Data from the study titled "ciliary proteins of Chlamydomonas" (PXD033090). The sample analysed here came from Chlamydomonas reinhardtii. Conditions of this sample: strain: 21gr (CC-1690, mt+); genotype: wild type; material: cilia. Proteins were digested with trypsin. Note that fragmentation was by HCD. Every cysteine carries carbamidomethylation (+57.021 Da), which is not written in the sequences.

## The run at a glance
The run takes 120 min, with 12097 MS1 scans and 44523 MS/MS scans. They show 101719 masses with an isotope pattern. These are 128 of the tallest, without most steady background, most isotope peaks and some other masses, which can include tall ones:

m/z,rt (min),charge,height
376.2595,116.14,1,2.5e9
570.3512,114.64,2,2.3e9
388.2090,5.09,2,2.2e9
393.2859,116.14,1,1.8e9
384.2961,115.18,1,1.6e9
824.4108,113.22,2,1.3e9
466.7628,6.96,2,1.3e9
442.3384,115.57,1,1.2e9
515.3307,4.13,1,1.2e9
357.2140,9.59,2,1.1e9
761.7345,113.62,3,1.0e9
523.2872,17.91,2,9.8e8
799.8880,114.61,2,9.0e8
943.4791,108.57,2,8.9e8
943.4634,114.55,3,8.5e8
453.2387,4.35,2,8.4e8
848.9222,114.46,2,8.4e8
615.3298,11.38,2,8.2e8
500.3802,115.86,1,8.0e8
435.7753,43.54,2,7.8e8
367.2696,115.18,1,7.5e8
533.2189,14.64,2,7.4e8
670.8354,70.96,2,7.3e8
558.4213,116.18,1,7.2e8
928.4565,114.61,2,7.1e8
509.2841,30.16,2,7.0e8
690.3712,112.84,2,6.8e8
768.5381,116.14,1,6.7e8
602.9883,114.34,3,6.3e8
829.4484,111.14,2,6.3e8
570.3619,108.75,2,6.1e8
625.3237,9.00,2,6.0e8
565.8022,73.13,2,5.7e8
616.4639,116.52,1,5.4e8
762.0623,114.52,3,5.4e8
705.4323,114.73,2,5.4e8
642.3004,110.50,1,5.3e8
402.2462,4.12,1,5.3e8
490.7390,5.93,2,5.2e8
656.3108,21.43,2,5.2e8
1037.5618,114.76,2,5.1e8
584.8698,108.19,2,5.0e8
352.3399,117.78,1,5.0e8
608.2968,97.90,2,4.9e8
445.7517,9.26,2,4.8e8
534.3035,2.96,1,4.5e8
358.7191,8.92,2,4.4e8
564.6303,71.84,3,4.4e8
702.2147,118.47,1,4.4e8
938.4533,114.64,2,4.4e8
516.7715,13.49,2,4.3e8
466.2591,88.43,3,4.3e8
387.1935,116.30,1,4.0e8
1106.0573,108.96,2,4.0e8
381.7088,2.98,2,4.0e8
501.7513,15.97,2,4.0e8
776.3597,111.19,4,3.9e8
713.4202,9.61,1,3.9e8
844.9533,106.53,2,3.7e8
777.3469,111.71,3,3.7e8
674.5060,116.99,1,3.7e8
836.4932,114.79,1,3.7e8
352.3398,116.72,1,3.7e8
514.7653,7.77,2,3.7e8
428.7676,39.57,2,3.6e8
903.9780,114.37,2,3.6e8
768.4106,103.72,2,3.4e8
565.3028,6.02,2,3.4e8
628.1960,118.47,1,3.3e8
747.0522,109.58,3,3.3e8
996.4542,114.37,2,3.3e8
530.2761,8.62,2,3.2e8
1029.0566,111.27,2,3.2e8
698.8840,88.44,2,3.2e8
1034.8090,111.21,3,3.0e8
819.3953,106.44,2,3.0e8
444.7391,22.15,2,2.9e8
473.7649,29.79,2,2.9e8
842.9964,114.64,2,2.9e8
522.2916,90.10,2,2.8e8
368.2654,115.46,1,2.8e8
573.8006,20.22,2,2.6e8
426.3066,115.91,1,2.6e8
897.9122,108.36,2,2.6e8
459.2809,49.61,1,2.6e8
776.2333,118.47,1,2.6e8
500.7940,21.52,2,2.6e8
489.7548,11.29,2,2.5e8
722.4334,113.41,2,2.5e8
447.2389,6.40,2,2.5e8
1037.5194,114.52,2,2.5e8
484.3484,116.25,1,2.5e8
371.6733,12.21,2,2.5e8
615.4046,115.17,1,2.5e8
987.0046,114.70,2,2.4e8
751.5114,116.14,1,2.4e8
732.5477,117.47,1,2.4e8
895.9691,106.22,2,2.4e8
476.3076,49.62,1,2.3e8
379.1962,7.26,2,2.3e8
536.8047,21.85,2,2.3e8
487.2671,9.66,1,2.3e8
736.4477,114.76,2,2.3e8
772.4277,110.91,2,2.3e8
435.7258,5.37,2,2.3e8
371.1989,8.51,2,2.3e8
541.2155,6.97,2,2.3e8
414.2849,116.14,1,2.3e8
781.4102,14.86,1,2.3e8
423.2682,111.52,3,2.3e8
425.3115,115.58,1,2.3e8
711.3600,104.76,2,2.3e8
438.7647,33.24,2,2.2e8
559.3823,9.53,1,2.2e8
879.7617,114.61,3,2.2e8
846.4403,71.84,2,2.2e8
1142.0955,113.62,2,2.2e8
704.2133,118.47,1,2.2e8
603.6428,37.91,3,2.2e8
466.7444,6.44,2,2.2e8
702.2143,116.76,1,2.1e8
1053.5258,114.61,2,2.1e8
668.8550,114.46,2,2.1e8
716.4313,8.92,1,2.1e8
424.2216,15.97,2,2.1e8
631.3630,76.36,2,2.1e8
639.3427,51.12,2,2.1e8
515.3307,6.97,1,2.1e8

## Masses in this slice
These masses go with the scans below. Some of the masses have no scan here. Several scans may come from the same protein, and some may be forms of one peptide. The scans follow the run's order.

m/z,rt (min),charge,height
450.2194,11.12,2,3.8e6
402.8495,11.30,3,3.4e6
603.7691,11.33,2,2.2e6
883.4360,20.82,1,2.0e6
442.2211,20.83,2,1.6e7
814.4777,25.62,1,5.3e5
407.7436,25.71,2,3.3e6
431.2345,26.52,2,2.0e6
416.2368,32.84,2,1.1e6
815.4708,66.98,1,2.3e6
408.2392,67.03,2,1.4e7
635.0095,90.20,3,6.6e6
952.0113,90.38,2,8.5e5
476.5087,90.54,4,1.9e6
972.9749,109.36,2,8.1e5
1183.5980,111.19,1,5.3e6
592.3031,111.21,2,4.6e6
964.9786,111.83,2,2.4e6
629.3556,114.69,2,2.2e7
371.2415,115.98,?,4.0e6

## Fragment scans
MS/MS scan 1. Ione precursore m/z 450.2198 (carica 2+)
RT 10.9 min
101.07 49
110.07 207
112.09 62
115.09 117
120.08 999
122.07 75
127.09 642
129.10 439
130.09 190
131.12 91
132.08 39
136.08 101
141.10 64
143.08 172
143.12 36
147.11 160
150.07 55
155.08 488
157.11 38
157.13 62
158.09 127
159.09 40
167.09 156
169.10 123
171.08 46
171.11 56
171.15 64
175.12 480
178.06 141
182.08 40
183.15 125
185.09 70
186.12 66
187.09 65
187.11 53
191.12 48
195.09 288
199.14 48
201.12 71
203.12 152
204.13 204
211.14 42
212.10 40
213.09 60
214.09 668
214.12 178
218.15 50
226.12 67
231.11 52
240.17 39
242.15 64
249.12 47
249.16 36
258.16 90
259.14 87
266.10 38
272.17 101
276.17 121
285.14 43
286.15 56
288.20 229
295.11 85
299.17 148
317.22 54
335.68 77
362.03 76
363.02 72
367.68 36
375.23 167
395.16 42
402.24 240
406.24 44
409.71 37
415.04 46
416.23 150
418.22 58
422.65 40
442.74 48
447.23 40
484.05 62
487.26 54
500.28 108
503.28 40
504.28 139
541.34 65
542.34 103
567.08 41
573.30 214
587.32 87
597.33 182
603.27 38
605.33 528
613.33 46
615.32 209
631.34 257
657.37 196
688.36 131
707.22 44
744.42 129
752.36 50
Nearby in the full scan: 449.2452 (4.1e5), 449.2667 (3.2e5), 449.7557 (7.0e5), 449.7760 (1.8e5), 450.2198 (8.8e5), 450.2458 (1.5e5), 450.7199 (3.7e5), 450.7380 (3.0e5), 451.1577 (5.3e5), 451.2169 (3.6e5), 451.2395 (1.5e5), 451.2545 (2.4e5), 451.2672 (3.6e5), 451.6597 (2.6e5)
Explained peaks:
mz,ion
112.09,imm R-17
120.08,imm F
157.11,y1-18
158.09,y1-17
175.12,y1
231.11,b2-64
259.14,y2-17
276.17,y2
295.11,b2
367.68,y6-18(2+)
375.23,y3
418.22,prec-64(2+)
504.28,y4
587.32,y5-18
605.33,y5
688.36,y6-64
752.36,y6
Possible sequences: {"FM[+15.9949]TEVTR": "99%"}
Protein: Dynein alpha chain, flagellar outer arm (ODA11, Q39610)

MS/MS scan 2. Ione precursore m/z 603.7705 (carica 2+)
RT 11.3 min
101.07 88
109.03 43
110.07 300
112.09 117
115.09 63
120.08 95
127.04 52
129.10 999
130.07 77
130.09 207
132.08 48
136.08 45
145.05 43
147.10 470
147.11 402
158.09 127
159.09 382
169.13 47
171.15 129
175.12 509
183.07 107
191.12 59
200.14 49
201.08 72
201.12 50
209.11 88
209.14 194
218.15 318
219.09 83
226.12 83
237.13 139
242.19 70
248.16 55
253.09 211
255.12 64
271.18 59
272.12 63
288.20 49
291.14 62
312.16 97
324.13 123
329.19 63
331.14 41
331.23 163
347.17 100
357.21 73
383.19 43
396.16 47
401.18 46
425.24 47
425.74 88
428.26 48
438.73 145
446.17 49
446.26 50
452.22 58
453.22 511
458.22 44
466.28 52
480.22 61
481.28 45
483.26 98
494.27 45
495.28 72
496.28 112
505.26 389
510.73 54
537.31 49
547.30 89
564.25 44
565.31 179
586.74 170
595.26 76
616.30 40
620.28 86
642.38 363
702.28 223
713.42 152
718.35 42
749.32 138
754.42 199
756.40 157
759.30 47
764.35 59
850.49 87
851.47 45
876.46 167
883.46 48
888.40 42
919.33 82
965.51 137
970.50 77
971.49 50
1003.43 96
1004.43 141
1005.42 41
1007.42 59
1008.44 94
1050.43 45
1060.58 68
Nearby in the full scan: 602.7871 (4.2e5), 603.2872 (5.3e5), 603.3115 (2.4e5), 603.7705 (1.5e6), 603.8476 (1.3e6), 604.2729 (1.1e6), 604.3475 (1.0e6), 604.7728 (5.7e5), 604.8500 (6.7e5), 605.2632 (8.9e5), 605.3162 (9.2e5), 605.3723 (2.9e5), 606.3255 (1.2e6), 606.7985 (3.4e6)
Explained peaks:
mz,ion
112.09,imm R-17
158.09,y1-17
159.09,imm W
175.12,y1
271.18,y2-17
288.20,y2
331.14,int GCL
401.18,int DRE
453.22,y7(2+)
458.22,b3
505.26,y4
510.73,y8(2+)
595.26,prec-17(2+)
620.28,y5
702.28,b5
749.32,y6
759.30,b6
888.40,y7-17
919.33,b7
1003.43,y8-17
Possible sequences: {"WDREDGCLR": "99%"}
Protein: Dynein alpha chain, flagellar outer arm (ODA11, Q39610)
Probably mixed in: LKDHAPVDIAK (2+), giving y1 147.11, y2 218.15, b2 242.19, y3 331.23, b3 357.21, y4 446.26, b4 494.27, b5 565.31, y6 642.38, y7 713.42, b8 876.46, y9 965.51, b10 1060.58

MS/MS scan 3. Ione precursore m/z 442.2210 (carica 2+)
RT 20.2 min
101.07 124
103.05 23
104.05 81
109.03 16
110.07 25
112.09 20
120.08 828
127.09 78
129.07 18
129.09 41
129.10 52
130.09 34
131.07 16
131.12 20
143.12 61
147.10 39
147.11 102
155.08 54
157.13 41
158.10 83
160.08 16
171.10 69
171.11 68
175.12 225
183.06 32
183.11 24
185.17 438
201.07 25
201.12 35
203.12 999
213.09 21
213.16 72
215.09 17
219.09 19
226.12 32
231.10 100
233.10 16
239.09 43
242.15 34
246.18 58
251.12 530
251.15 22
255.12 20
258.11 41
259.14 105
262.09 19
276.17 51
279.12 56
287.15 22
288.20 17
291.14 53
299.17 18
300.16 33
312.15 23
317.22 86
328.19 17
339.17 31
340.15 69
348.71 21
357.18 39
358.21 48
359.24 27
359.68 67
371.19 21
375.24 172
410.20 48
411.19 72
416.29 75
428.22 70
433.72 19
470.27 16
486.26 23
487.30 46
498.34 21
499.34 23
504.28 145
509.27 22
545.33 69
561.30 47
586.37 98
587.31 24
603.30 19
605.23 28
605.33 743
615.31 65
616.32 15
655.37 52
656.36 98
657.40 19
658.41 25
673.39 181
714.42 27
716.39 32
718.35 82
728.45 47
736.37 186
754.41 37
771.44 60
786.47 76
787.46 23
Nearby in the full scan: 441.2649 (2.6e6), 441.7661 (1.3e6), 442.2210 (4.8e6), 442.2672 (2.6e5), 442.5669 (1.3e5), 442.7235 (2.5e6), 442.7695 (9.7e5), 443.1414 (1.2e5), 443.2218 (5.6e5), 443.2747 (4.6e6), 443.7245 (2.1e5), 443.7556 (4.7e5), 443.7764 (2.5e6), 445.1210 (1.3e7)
Relative to scan 1, this peptide measures about 16.00 Da lighter. Recurring here: that scan's y1, y2, y3, y4 and y5. Moved by the same mass: that scan's b2 to 279.12, y6 to 736.37.
Explained peaks:
mz,ion
104.05,imm M
112.09,imm R-17
120.08,imm F
175.12,y1
183.11,int VT-18
201.12,int VT
213.09,int TE-18
215.09,int MT-18
231.10,int TE
233.10,int MT
251.12,a2
259.14,y2-17
276.17,y2
279.12,b2
358.21,y3-17
359.68,y6-18(2+)
375.24,y3
486.26,y4-18
504.28,y4
587.31,y5-18
605.33,y5
718.35,y6-18
736.37,y6
Possible sequences: {"FMTEVTR": "99%"}
Protein: Dynein alpha chain, flagellar outer arm (ODA11, Q39610)

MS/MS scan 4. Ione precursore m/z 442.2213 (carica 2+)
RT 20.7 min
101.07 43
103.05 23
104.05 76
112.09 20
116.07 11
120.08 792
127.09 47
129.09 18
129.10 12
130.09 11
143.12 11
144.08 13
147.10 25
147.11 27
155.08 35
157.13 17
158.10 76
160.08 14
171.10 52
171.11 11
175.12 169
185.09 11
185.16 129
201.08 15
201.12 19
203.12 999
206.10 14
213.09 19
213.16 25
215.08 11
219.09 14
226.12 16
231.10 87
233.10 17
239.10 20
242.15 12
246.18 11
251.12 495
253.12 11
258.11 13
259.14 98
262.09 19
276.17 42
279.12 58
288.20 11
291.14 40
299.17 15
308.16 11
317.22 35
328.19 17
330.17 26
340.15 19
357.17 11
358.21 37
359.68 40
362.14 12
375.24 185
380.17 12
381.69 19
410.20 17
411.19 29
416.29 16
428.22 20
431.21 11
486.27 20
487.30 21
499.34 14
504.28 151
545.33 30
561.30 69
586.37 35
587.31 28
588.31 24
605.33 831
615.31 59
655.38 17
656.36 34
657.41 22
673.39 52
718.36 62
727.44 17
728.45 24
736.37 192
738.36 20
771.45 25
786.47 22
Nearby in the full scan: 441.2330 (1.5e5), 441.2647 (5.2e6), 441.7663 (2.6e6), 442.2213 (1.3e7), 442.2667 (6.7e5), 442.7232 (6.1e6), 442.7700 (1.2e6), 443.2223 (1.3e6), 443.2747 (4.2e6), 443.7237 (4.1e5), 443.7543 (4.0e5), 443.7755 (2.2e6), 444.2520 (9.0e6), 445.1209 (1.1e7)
The same precursor as scan 3. Recurring here: that scan's b2, y1, y2, y3, y4, y5 and y6.
Explained peaks:
mz,ion
104.05,imm M
112.09,imm R-17
120.08,imm F
175.12,y1
201.12,int VT
213.09,int TE-18
215.08,int MT-18
231.10,int TE
233.10,int MT
251.12,a2
259.14,y2-17
276.17,y2
279.12,b2
330.17,int TEV
358.21,y3-17
359.68,y6-18(2+)
362.14,int MTE
375.24,y3
380.17,b3
431.21,int TEVT
486.27,y4-18
504.28,y4
587.31,y5-18
605.33,y5
718.36,y6-18
736.37,y6
Possible sequences: {"FMTEVTR": "99%"}
Protein: Dynein alpha chain, flagellar outer arm (ODA11, Q39610)

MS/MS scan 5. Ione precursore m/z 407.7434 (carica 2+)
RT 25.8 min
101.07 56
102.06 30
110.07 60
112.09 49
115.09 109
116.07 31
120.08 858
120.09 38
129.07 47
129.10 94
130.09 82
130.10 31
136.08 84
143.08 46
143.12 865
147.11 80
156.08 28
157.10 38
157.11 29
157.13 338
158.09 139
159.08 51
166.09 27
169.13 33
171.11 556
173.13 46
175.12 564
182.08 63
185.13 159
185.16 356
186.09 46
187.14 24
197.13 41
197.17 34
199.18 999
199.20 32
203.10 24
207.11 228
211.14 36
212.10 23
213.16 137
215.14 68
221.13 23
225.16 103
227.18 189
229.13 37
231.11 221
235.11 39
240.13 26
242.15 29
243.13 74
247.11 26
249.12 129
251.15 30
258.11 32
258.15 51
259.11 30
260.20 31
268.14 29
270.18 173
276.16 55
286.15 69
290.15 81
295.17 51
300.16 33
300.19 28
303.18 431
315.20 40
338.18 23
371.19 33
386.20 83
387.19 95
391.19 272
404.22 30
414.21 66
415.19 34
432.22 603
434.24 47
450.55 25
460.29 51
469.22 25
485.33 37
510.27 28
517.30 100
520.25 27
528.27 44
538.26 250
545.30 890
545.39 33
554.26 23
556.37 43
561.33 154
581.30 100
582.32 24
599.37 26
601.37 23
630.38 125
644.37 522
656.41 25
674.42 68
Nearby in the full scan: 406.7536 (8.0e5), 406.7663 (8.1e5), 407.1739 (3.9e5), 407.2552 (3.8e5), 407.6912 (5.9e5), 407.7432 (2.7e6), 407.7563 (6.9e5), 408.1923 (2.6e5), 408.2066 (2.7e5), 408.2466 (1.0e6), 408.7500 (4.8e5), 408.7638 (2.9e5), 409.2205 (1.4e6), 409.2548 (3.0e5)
Explained peaks:
mz,ion
102.06,imm E
112.09,imm R-17
143.12,a2
157.11,y1-18
158.09,y1-17
171.11,b2
175.12,y1
229.13,y2-17
258.11,int EGA
270.18,b3
286.15,y3-17
300.16,int LEG
303.18,y3
371.19,int LEGA
414.21,y4-18
415.19,y4-17
432.22,y4
528.27,y5-17
545.30,y5
644.37,y6
Possible sequences: {"GLVLEGAR": "99%"}
Protein: Dynein alpha chain, flagellar outer arm (ODA11, Q39610)

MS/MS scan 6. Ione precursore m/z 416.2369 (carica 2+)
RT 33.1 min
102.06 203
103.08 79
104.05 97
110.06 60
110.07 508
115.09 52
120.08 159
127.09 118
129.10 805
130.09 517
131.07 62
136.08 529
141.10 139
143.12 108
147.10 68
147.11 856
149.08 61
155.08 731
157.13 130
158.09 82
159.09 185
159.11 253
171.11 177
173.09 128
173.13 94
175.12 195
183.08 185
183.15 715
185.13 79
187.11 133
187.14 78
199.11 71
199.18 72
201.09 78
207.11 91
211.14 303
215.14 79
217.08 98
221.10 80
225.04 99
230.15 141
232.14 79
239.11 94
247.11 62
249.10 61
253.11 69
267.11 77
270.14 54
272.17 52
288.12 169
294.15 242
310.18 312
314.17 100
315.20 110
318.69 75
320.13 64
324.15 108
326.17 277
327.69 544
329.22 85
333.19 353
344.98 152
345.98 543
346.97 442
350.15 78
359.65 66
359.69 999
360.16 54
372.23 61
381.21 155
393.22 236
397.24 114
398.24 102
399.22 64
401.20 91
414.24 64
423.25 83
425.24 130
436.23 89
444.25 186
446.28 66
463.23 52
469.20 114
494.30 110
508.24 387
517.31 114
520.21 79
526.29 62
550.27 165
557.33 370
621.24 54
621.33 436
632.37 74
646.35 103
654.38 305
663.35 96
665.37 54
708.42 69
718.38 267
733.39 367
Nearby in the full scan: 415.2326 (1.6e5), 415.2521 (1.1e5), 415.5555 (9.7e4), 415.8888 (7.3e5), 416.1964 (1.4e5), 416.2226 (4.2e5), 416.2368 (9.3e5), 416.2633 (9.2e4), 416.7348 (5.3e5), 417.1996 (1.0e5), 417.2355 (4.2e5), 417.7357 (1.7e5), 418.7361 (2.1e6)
Explained peaks:
mz,ion
104.05,imm M
129.10,y1-18
130.09,y1-17
147.11,y1
183.15,a2
211.14,b2
230.15,y2-64
294.15,y2
326.17,int PLD
327.69,y6-64(2+)
329.22,y3-64
359.69,y6(2+)
393.22,y3
425.24,int PLDV
444.25,y4-64
508.24,y4
557.33,y5-64
621.33,y5
654.38,y6-64
718.38,y6
Possible sequences: {"LPLDVM[+15.9949]K": "99%"}
Protein: Dynein alpha chain, flagellar outer arm (ODA11, Q39610)

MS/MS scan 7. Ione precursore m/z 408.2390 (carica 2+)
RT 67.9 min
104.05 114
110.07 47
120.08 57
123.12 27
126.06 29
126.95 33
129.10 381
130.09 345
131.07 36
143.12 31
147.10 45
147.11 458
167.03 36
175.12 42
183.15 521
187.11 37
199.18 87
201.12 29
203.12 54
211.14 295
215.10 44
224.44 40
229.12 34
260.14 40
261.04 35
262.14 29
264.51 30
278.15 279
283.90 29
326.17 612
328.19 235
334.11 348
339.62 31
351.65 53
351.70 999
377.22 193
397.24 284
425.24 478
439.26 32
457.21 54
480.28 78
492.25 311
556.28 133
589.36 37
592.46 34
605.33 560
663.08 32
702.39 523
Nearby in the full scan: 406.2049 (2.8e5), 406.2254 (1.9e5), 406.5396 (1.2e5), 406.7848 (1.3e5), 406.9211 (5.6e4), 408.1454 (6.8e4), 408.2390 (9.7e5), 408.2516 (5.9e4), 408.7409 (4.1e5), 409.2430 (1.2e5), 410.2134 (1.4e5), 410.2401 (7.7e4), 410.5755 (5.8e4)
Relative to scan 6, the neutral mass is about 16.00 Da lighter. The peaks in common include scan 6's b2 and y1. Shifted by that mass: scan 6's y2 to 278.15, y3 to 377.22, y4 to 492.25, y5 to 605.33, y6 to 702.39.
Explained peaks:
mz,ion
104.05,imm M
129.10,y1-18
130.09,y1-17
147.11,y1
183.15,a2
187.11,int DV-28
201.12,int LD-28
211.14,b2
215.10,int DV
229.12,int LD
260.14,y2-18
278.15,y2
326.17,int PLD
328.19,int LDV
351.70,y6(2+)
377.22,y3
425.24,int PLDV
439.26,b4
492.25,y4
556.28,int PLDVM
605.33,y5
702.39,y6
Possible sequences: {"LPLDVMK": "99%"}
Protein: Dynein alpha chain, flagellar outer arm (ODA11, Q39610)

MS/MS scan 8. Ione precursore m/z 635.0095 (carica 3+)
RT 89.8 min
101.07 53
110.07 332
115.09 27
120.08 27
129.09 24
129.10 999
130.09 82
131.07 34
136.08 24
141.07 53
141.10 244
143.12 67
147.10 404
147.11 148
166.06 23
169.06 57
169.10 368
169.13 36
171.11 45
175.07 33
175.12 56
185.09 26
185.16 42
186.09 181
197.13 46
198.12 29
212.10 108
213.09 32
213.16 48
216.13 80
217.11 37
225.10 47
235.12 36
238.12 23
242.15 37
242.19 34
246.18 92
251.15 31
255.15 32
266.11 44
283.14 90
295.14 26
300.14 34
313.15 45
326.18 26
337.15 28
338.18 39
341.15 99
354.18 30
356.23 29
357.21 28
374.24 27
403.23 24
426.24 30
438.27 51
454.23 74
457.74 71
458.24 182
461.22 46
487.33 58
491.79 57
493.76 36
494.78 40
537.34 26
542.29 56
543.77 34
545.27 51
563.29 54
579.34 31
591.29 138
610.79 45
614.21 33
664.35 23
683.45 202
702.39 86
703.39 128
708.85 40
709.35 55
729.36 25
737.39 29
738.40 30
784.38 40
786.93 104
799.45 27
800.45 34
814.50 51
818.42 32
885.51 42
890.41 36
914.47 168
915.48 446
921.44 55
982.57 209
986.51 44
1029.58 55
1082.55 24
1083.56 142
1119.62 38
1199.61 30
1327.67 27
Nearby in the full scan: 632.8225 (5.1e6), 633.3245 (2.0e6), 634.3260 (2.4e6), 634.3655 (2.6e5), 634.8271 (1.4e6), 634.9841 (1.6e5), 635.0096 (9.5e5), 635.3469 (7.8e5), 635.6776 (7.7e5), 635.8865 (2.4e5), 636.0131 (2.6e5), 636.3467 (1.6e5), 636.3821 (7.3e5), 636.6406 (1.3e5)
Explained peaks:
mz,ion
101.07,imm Q
110.07,imm H
129.10,y1-18
130.09,y1-17
147.11,y1
175.07,a2
246.18,y2
300.14,int PAM
313.15,b3-18
341.15,int PNE
356.23,y3-18
357.21,y3-17
374.24,y3
438.27,int PVLQ
454.23,int PNEL
461.22,b8(2+)
487.33,y4
491.79,y9(2+)
537.34,int PVLQV
545.27,b10(2+)
591.29,int PNELH
610.79,b11(2+)
683.45,y6
708.85,b13(2+)
709.35,b13(2+)+i
738.40,y13(2+)
784.38,b7
786.93,y14(2+)
885.51,y8
921.44,b8
982.57,y9
Possible sequences: {"DSKPNELHPAMPVLQVK": "99%"}
Protein: Dynein alpha chain, flagellar outer arm (ODA11, Q39610)

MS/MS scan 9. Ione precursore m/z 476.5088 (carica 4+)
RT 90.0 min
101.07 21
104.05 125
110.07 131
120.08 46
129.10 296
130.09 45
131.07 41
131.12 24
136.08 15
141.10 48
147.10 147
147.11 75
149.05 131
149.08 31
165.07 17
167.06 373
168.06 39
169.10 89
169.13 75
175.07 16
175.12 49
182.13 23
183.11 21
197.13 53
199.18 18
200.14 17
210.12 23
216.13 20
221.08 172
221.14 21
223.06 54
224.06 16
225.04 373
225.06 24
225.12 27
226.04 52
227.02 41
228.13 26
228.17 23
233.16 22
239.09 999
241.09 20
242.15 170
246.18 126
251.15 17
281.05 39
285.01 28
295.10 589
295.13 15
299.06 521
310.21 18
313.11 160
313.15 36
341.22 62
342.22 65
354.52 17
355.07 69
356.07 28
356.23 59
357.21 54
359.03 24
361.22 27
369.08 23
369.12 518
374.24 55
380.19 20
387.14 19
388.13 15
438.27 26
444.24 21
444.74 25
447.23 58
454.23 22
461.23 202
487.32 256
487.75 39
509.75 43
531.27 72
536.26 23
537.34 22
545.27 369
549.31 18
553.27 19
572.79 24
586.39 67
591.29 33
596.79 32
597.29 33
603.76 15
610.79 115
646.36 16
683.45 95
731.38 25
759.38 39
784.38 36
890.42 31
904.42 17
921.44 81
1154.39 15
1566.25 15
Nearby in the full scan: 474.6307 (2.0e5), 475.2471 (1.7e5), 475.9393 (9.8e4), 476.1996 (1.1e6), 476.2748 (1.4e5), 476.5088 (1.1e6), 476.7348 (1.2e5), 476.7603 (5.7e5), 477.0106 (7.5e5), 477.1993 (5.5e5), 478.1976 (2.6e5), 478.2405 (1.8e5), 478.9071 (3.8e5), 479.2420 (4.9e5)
The same neutral mass as scan 8, at another charge and at about the same time. The peaks in common include scan 8's b8(2+), b10(2+), b11(2+), y1, y2, y3, y4 and y6.
Explained peaks:
mz,ion
101.07,imm Q
104.05,imm M
110.07,imm H
129.10,y1-18
130.09,y1-17
147.11,y1
175.07,a2
228.17,y2-18
246.18,y2
310.21,int PVL
313.15,b3-18
341.22,int VLQ
342.22,y6(2+)
356.23,y3-18
357.21,y3-17
374.24,y3
380.19,int ELH
438.27,int PVLQ
461.23,b8(2+)
487.32,y4
509.75,b9(2+)
536.26,b10-18(2+)
537.34,int PVLQV
545.27,b10(2+)
586.39,y5
591.29,int PNELH
610.79,b11(2+)
683.45,y6
784.38,b7
904.42,b8-17
921.44,b8
Possible sequences: {"DSKPNELHPAMPVLQVK": "99%"}
Protein: Dynein alpha chain, flagellar outer arm (ODA11, Q39610)

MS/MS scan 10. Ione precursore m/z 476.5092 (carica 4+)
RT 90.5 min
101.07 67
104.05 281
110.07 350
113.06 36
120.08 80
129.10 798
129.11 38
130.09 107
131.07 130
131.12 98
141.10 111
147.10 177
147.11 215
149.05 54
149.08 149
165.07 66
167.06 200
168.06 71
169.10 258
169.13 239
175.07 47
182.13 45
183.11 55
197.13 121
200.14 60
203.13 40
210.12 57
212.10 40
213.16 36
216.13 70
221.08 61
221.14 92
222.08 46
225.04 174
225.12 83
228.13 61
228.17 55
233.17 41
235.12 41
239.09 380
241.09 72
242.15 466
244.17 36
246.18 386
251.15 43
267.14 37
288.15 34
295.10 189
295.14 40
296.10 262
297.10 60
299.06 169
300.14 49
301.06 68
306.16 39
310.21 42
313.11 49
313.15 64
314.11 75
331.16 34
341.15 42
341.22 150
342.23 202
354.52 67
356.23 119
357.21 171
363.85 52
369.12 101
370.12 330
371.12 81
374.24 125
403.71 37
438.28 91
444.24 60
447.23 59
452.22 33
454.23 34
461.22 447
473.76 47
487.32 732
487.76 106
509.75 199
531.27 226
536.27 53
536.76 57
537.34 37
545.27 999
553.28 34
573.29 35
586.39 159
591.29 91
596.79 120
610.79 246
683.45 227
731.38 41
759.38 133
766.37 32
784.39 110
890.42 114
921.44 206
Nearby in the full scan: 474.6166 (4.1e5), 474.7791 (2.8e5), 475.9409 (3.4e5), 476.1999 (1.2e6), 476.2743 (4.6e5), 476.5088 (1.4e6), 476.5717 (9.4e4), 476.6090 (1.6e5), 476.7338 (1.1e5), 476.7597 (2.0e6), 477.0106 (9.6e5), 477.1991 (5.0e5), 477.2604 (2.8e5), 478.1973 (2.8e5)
Same neutral mass as scan 8, at another charge. Recurring here: scan 8's b8(2+), b10(2+), b11(2+), y1, y2, y3, y4 and y6.
Explained peaks:
mz,ion
101.07,imm Q
104.05,imm M
110.07,imm H
129.10,y1-18
130.09,y1-17
141.10,int PA-28
147.11,y1
169.10,int PA
169.13,int PV-28
175.07,a2
197.13,int PV
200.14,int QV-28
212.10,int PN
213.16,int VL
216.13,int SK
228.13,int QV
228.17,y2-18
235.12,int HP
242.15,int LQ
244.17,y4(2+)
246.18,y2
251.15,int LH
300.14,int PAM
306.16,int HPA
310.21,int PVL
313.15,b3-18
331.16,b3
341.15,int PNE
341.22,int VLQ
342.23,y6(2+)
356.23,y3-18
357.21,y3-17
363.85,b10(3+)
374.24,y3
452.22,b8-18(2+)
454.23,int PNEL
461.22,b8(2+)
487.32,y4
509.75,b9(2+)
536.27,b10-18(2+)
536.76,b10-17(2+)
537.34,int PVLQV
545.27,b10(2+)
586.39,y5
591.29,int PNELH
610.79,b11(2+)
683.45,y6
766.37,b7-18
784.39,b7
921.44,b8
Possible sequences: {"DSKPNELHPAMPVLQVK": "99%"}
Protein: Dynein alpha chain, flagellar outer arm (ODA11, Q39610)

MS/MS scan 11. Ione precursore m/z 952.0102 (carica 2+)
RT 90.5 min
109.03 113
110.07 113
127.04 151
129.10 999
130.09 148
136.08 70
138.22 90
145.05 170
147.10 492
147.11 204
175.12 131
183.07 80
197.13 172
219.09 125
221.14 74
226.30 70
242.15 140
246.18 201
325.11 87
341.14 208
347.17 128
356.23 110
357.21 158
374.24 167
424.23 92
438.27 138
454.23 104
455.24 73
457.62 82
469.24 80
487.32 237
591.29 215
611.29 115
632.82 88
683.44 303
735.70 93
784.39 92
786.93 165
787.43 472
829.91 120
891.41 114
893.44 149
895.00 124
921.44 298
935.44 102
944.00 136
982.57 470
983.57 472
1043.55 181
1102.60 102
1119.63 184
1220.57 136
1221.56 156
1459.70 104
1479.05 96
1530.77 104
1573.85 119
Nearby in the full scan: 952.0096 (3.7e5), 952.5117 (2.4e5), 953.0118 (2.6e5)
Same neutral mass as scan 9, at another charge. Shared peaks include scan 9's b7, b8, y1, y2, y3, y4 and y6.
Explained peaks:
mz,ion
110.07,imm H
129.10,y1-18
130.09,y1-17
147.11,y1
246.18,y2
341.14,int PNE
356.23,y3-18
357.21,y3-17
374.24,y3
438.27,int PVLQ
454.23,int PNEL
469.24,int KPNE
487.32,y4
591.29,int PNELH
683.44,y6
784.39,b7
786.93,y14(2+)
893.44,a8
921.44,b8
982.57,y9
983.57,y9+i
1102.60,y10-17
1119.63,y10
1220.57,b11
1221.56,b11+i
Possible sequences: {"DSKPNELHPAMPVLQVK": "99%"}
Protein: Dynein alpha chain, flagellar outer arm (ODA11, Q39610)

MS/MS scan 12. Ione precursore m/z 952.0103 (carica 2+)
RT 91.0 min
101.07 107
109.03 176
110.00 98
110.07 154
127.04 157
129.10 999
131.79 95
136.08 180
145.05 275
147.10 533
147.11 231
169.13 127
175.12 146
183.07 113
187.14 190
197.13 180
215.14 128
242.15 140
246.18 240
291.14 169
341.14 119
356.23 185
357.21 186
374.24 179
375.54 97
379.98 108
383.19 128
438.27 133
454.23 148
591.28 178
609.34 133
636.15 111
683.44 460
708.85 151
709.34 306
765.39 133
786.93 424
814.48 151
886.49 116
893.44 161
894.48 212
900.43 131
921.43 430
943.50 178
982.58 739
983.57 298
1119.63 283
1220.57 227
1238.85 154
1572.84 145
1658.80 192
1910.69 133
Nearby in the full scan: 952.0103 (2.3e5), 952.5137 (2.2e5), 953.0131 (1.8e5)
Same neutral mass as scan 9, in a different charge state. Shared peaks include that scan's b8, y1, y2, y3 and y6.
Explained peaks:
mz,ion
101.07,imm Q
110.07,imm H
129.10,y1-18
147.11,y1
169.13,int PV-28
197.13,int PV
242.15,int LQ
246.18,y2
341.14,int PNE
356.23,y3-18
357.21,y3-17
374.24,y3
454.23,int PNEL
591.28,int PNELH
609.34,int PAMPVL
683.44,y6
708.85,b13(2+)
765.39,b14(2+)
786.93,y14(2+)
814.48,y7
893.44,a8
894.48,y16(2+)
921.43,b8
943.50,prec-17(2+)
982.58,y9
1119.63,y10
1220.57,b11
1572.84,y14
Possible sequences: {"DSKPNELHPAMPVLQVK": "99%"}
Protein: Dynein alpha chain, flagellar outer arm (ODA11, Q39610)

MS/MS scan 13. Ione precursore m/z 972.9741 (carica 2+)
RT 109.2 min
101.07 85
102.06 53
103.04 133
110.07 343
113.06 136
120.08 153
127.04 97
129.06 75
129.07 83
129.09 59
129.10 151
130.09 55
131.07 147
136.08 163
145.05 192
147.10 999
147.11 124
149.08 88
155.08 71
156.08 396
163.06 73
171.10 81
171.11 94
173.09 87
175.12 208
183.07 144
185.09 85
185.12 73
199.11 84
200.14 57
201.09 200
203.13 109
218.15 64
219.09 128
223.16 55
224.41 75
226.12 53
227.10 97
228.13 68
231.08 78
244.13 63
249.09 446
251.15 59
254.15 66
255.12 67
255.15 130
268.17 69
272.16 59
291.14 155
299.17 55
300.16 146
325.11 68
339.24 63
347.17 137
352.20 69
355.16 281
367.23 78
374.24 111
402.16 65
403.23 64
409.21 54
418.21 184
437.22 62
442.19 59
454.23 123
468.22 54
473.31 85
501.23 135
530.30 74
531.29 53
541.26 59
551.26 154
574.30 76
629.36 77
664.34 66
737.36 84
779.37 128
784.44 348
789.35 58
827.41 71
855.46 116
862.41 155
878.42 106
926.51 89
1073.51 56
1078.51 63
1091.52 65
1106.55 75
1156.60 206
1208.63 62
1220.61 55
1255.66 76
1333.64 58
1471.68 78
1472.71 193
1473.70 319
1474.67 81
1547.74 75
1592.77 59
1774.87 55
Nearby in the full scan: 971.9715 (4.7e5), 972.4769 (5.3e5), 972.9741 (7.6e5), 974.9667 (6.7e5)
Explained peaks:
mz,ion
101.07,imm Q
102.06,imm E
110.07,imm H
136.08,imm Y
156.08,y1
185.09,b2-64
231.08,b2-18
249.09,b2
255.15,y2
268.17,int PLG
355.16,int PEQ
367.23,int PLGV
418.21,y3
442.19,int SPEQ
454.23,int PEQV
530.30,int PLGVY
574.30,y5
784.44,y7
789.35,b7
855.46,y8
926.51,y9
1156.60,y11
1255.66,y12
Possible sequences: {"M[+15.9949]TSPEQVTEAAPLGVYVH": "99%"}
Protein: Dynein alpha chain, flagellar outer arm (ODA11, Q39610)

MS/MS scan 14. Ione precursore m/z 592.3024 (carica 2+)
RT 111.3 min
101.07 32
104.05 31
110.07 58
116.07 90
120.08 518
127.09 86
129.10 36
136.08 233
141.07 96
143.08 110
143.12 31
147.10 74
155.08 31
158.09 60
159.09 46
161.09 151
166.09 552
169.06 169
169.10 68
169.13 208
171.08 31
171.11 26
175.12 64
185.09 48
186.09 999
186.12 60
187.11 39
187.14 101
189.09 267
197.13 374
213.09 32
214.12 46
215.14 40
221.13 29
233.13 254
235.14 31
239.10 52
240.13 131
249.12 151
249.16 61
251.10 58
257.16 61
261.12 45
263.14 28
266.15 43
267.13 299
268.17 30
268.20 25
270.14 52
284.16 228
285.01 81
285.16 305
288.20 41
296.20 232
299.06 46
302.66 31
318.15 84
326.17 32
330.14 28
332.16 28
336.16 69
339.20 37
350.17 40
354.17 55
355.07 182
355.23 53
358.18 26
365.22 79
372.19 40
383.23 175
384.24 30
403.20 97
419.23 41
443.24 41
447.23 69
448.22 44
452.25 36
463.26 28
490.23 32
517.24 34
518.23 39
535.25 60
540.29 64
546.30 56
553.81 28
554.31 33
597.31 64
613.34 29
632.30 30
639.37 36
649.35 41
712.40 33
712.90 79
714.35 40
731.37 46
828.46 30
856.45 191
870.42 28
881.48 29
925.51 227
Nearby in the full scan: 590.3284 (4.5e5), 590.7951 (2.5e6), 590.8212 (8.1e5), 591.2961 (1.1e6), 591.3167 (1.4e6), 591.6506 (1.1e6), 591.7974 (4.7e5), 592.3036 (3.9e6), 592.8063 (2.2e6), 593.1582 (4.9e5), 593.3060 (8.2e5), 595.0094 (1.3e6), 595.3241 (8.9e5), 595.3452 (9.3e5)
Explained peaks:
mz,ion
120.08,imm F
136.08,imm Y
158.09,a2
166.09,y1
169.06,b2-17
186.09,b2
249.12,y2-18
257.16,a3
266.15,int SPV-18
267.13,y2
284.16,int SPV
285.16,b3
296.20,int PVV
332.16,int VYS-18
336.16,y3-18
350.17,int VYS
383.23,int SPVV
448.22,b4
517.24,b5-18
518.23,b5-17
535.25,b5
632.30,b6
649.35,y6
714.35,b7-17
731.37,b7
Possible sequences: {"ANVYSPVVSTF": "99%"}
Protein: Dynein alpha chain, flagellar outer arm (ODA11, Q39610)

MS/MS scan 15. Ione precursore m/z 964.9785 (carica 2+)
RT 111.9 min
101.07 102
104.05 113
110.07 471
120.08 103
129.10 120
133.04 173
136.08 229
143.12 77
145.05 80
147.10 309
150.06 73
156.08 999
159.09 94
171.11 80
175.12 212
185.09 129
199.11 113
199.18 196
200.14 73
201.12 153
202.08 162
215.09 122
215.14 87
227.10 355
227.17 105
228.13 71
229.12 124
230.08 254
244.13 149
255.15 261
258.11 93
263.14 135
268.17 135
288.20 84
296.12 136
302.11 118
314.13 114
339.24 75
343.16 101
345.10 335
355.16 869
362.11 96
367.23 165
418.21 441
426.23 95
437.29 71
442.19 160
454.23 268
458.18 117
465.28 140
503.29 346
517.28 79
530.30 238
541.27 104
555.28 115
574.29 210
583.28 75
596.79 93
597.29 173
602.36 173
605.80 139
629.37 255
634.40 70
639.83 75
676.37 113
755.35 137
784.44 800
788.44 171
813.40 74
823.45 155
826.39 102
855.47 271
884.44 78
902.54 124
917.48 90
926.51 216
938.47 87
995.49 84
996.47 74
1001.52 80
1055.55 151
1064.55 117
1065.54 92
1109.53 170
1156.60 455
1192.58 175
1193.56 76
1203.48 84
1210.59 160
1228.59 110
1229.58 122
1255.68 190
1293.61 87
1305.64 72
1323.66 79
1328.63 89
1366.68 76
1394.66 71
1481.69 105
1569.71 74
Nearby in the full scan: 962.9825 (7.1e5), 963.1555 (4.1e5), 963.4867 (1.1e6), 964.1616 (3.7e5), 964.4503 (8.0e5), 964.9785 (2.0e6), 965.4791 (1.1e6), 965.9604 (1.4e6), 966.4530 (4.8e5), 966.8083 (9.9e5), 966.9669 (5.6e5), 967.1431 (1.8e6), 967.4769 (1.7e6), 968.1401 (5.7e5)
Relative to scan 13, the neutral mass is about 15.99 Da lighter. The peaks in common include scan 13's y2, y3, y5, y7, y8, y9, y11 and y12.
Explained peaks:
mz,ion
101.07,imm Q
104.05,imm M
110.07,imm H
136.08,imm Y
156.08,y1
215.09,b2-18
255.15,y2
268.17,int PLG
296.12,int SPE-18
302.11,b3-18
314.13,int SPE
355.16,int PEQ
367.23,int PLGV
418.21,y3
442.19,int SPEQ
454.23,int PEQV
517.28,y4
530.30,int PLGVY
555.28,int PEQVT
574.29,y5
629.37,int PLGVYV
784.44,y7
855.47,y8
926.51,y9
1055.55,y10
1156.60,y11
1255.68,y12
1394.66,b14-18
Possible sequences: {"MTSPEQVTEAAPLGVYVH": "99%"}
Protein: Dynein alpha chain, flagellar outer arm (ODA11, Q39610)

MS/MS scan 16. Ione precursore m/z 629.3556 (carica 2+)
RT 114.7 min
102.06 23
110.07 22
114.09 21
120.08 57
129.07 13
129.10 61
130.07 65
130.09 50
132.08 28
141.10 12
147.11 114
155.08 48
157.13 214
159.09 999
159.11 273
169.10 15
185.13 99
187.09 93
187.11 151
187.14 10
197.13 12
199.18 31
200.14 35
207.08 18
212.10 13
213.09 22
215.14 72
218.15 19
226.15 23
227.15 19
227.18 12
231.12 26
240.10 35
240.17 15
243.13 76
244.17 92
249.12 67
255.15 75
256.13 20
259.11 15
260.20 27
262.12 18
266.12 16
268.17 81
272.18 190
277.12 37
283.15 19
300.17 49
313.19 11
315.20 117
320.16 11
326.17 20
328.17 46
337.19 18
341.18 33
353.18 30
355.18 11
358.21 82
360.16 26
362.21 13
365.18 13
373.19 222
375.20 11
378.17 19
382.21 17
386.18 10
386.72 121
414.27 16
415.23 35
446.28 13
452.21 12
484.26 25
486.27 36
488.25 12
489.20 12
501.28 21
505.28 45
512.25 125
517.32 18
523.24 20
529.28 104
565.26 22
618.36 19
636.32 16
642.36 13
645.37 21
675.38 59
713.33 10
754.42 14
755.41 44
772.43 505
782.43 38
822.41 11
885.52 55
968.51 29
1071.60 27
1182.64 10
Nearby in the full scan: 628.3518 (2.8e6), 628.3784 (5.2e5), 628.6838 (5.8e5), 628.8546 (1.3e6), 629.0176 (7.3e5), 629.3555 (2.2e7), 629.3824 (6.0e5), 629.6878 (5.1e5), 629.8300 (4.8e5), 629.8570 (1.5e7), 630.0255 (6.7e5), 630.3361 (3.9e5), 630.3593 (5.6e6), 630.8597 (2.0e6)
Explained peaks:
mz,ion
120.08,imm F
129.10,y1-18
130.09,y1-17
147.11,y1
155.08,int PG
159.09,imm W
159.11,a2
169.10,b2-18
187.11,b2
212.10,int NP
226.15,y2-18
244.17,y2
262.12,int FN
268.17,int LPG
272.18,int WL-28
300.17,int WL
341.18,y3-17
355.18,b3-18
358.21,y3
373.19,b3
375.20,int LFN
386.72,y7(2+)
415.23,int PGLF
486.27,b4
488.25,y4-17
505.28,y4
529.28,int PGLFN
618.36,y5
675.38,y6
755.41,y7-17
772.43,y7
885.52,y8
1071.60,y9
Possible sequences: {"SVWLPGLFNPK": "99%"}
Protein: Dynein alpha chain, flagellar outer arm (ODA11, Q39610)

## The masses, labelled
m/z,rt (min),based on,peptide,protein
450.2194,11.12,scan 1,FM[+15.9949]TEVTR,ODA11
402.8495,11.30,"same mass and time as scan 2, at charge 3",WDREDGCLR,ODA11
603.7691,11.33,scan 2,WDREDGCLR,ODA11
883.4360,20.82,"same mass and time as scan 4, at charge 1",FMTEVTR,ODA11
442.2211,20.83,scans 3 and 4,FMTEVTR,ODA11
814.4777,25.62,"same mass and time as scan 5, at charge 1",GLVLEGAR,ODA11
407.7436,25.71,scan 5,GLVLEGAR,ODA11
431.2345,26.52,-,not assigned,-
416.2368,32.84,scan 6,LPLDVM[+15.9949]K,ODA11
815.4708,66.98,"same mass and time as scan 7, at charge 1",LPLDVMK,ODA11
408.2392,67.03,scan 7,LPLDVMK,ODA11
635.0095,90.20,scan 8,DSKPNELHPAMPVLQVK,ODA11
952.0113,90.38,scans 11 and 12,DSKPNELHPAMPVLQVK,ODA11
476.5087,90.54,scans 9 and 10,DSKPNELHPAMPVLQVK,ODA11
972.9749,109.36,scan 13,M[+15.9949]TSPEQVTEAAPLGVYVH,ODA11
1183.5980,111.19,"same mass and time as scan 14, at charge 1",ANVYSPVVSTF,ODA11
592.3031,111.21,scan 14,ANVYSPVVSTF,ODA11
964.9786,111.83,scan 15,MTSPEQVTEAAPLGVYVH,ODA11
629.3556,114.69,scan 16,SVWLPGLFNPK,ODA11
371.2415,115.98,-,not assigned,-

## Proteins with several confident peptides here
- Scans 1, 2, 3, 4, 5, 6, 7, 8, 9, 10, 11, 12, 13, 14, 15 and 16: 8 peptides of Dynein alpha chain, flagellar outer arm (ODA11, Q39610). These scans cover residues 4348-4358, 4374-4439 and 4463-4473 of its 4499 residues.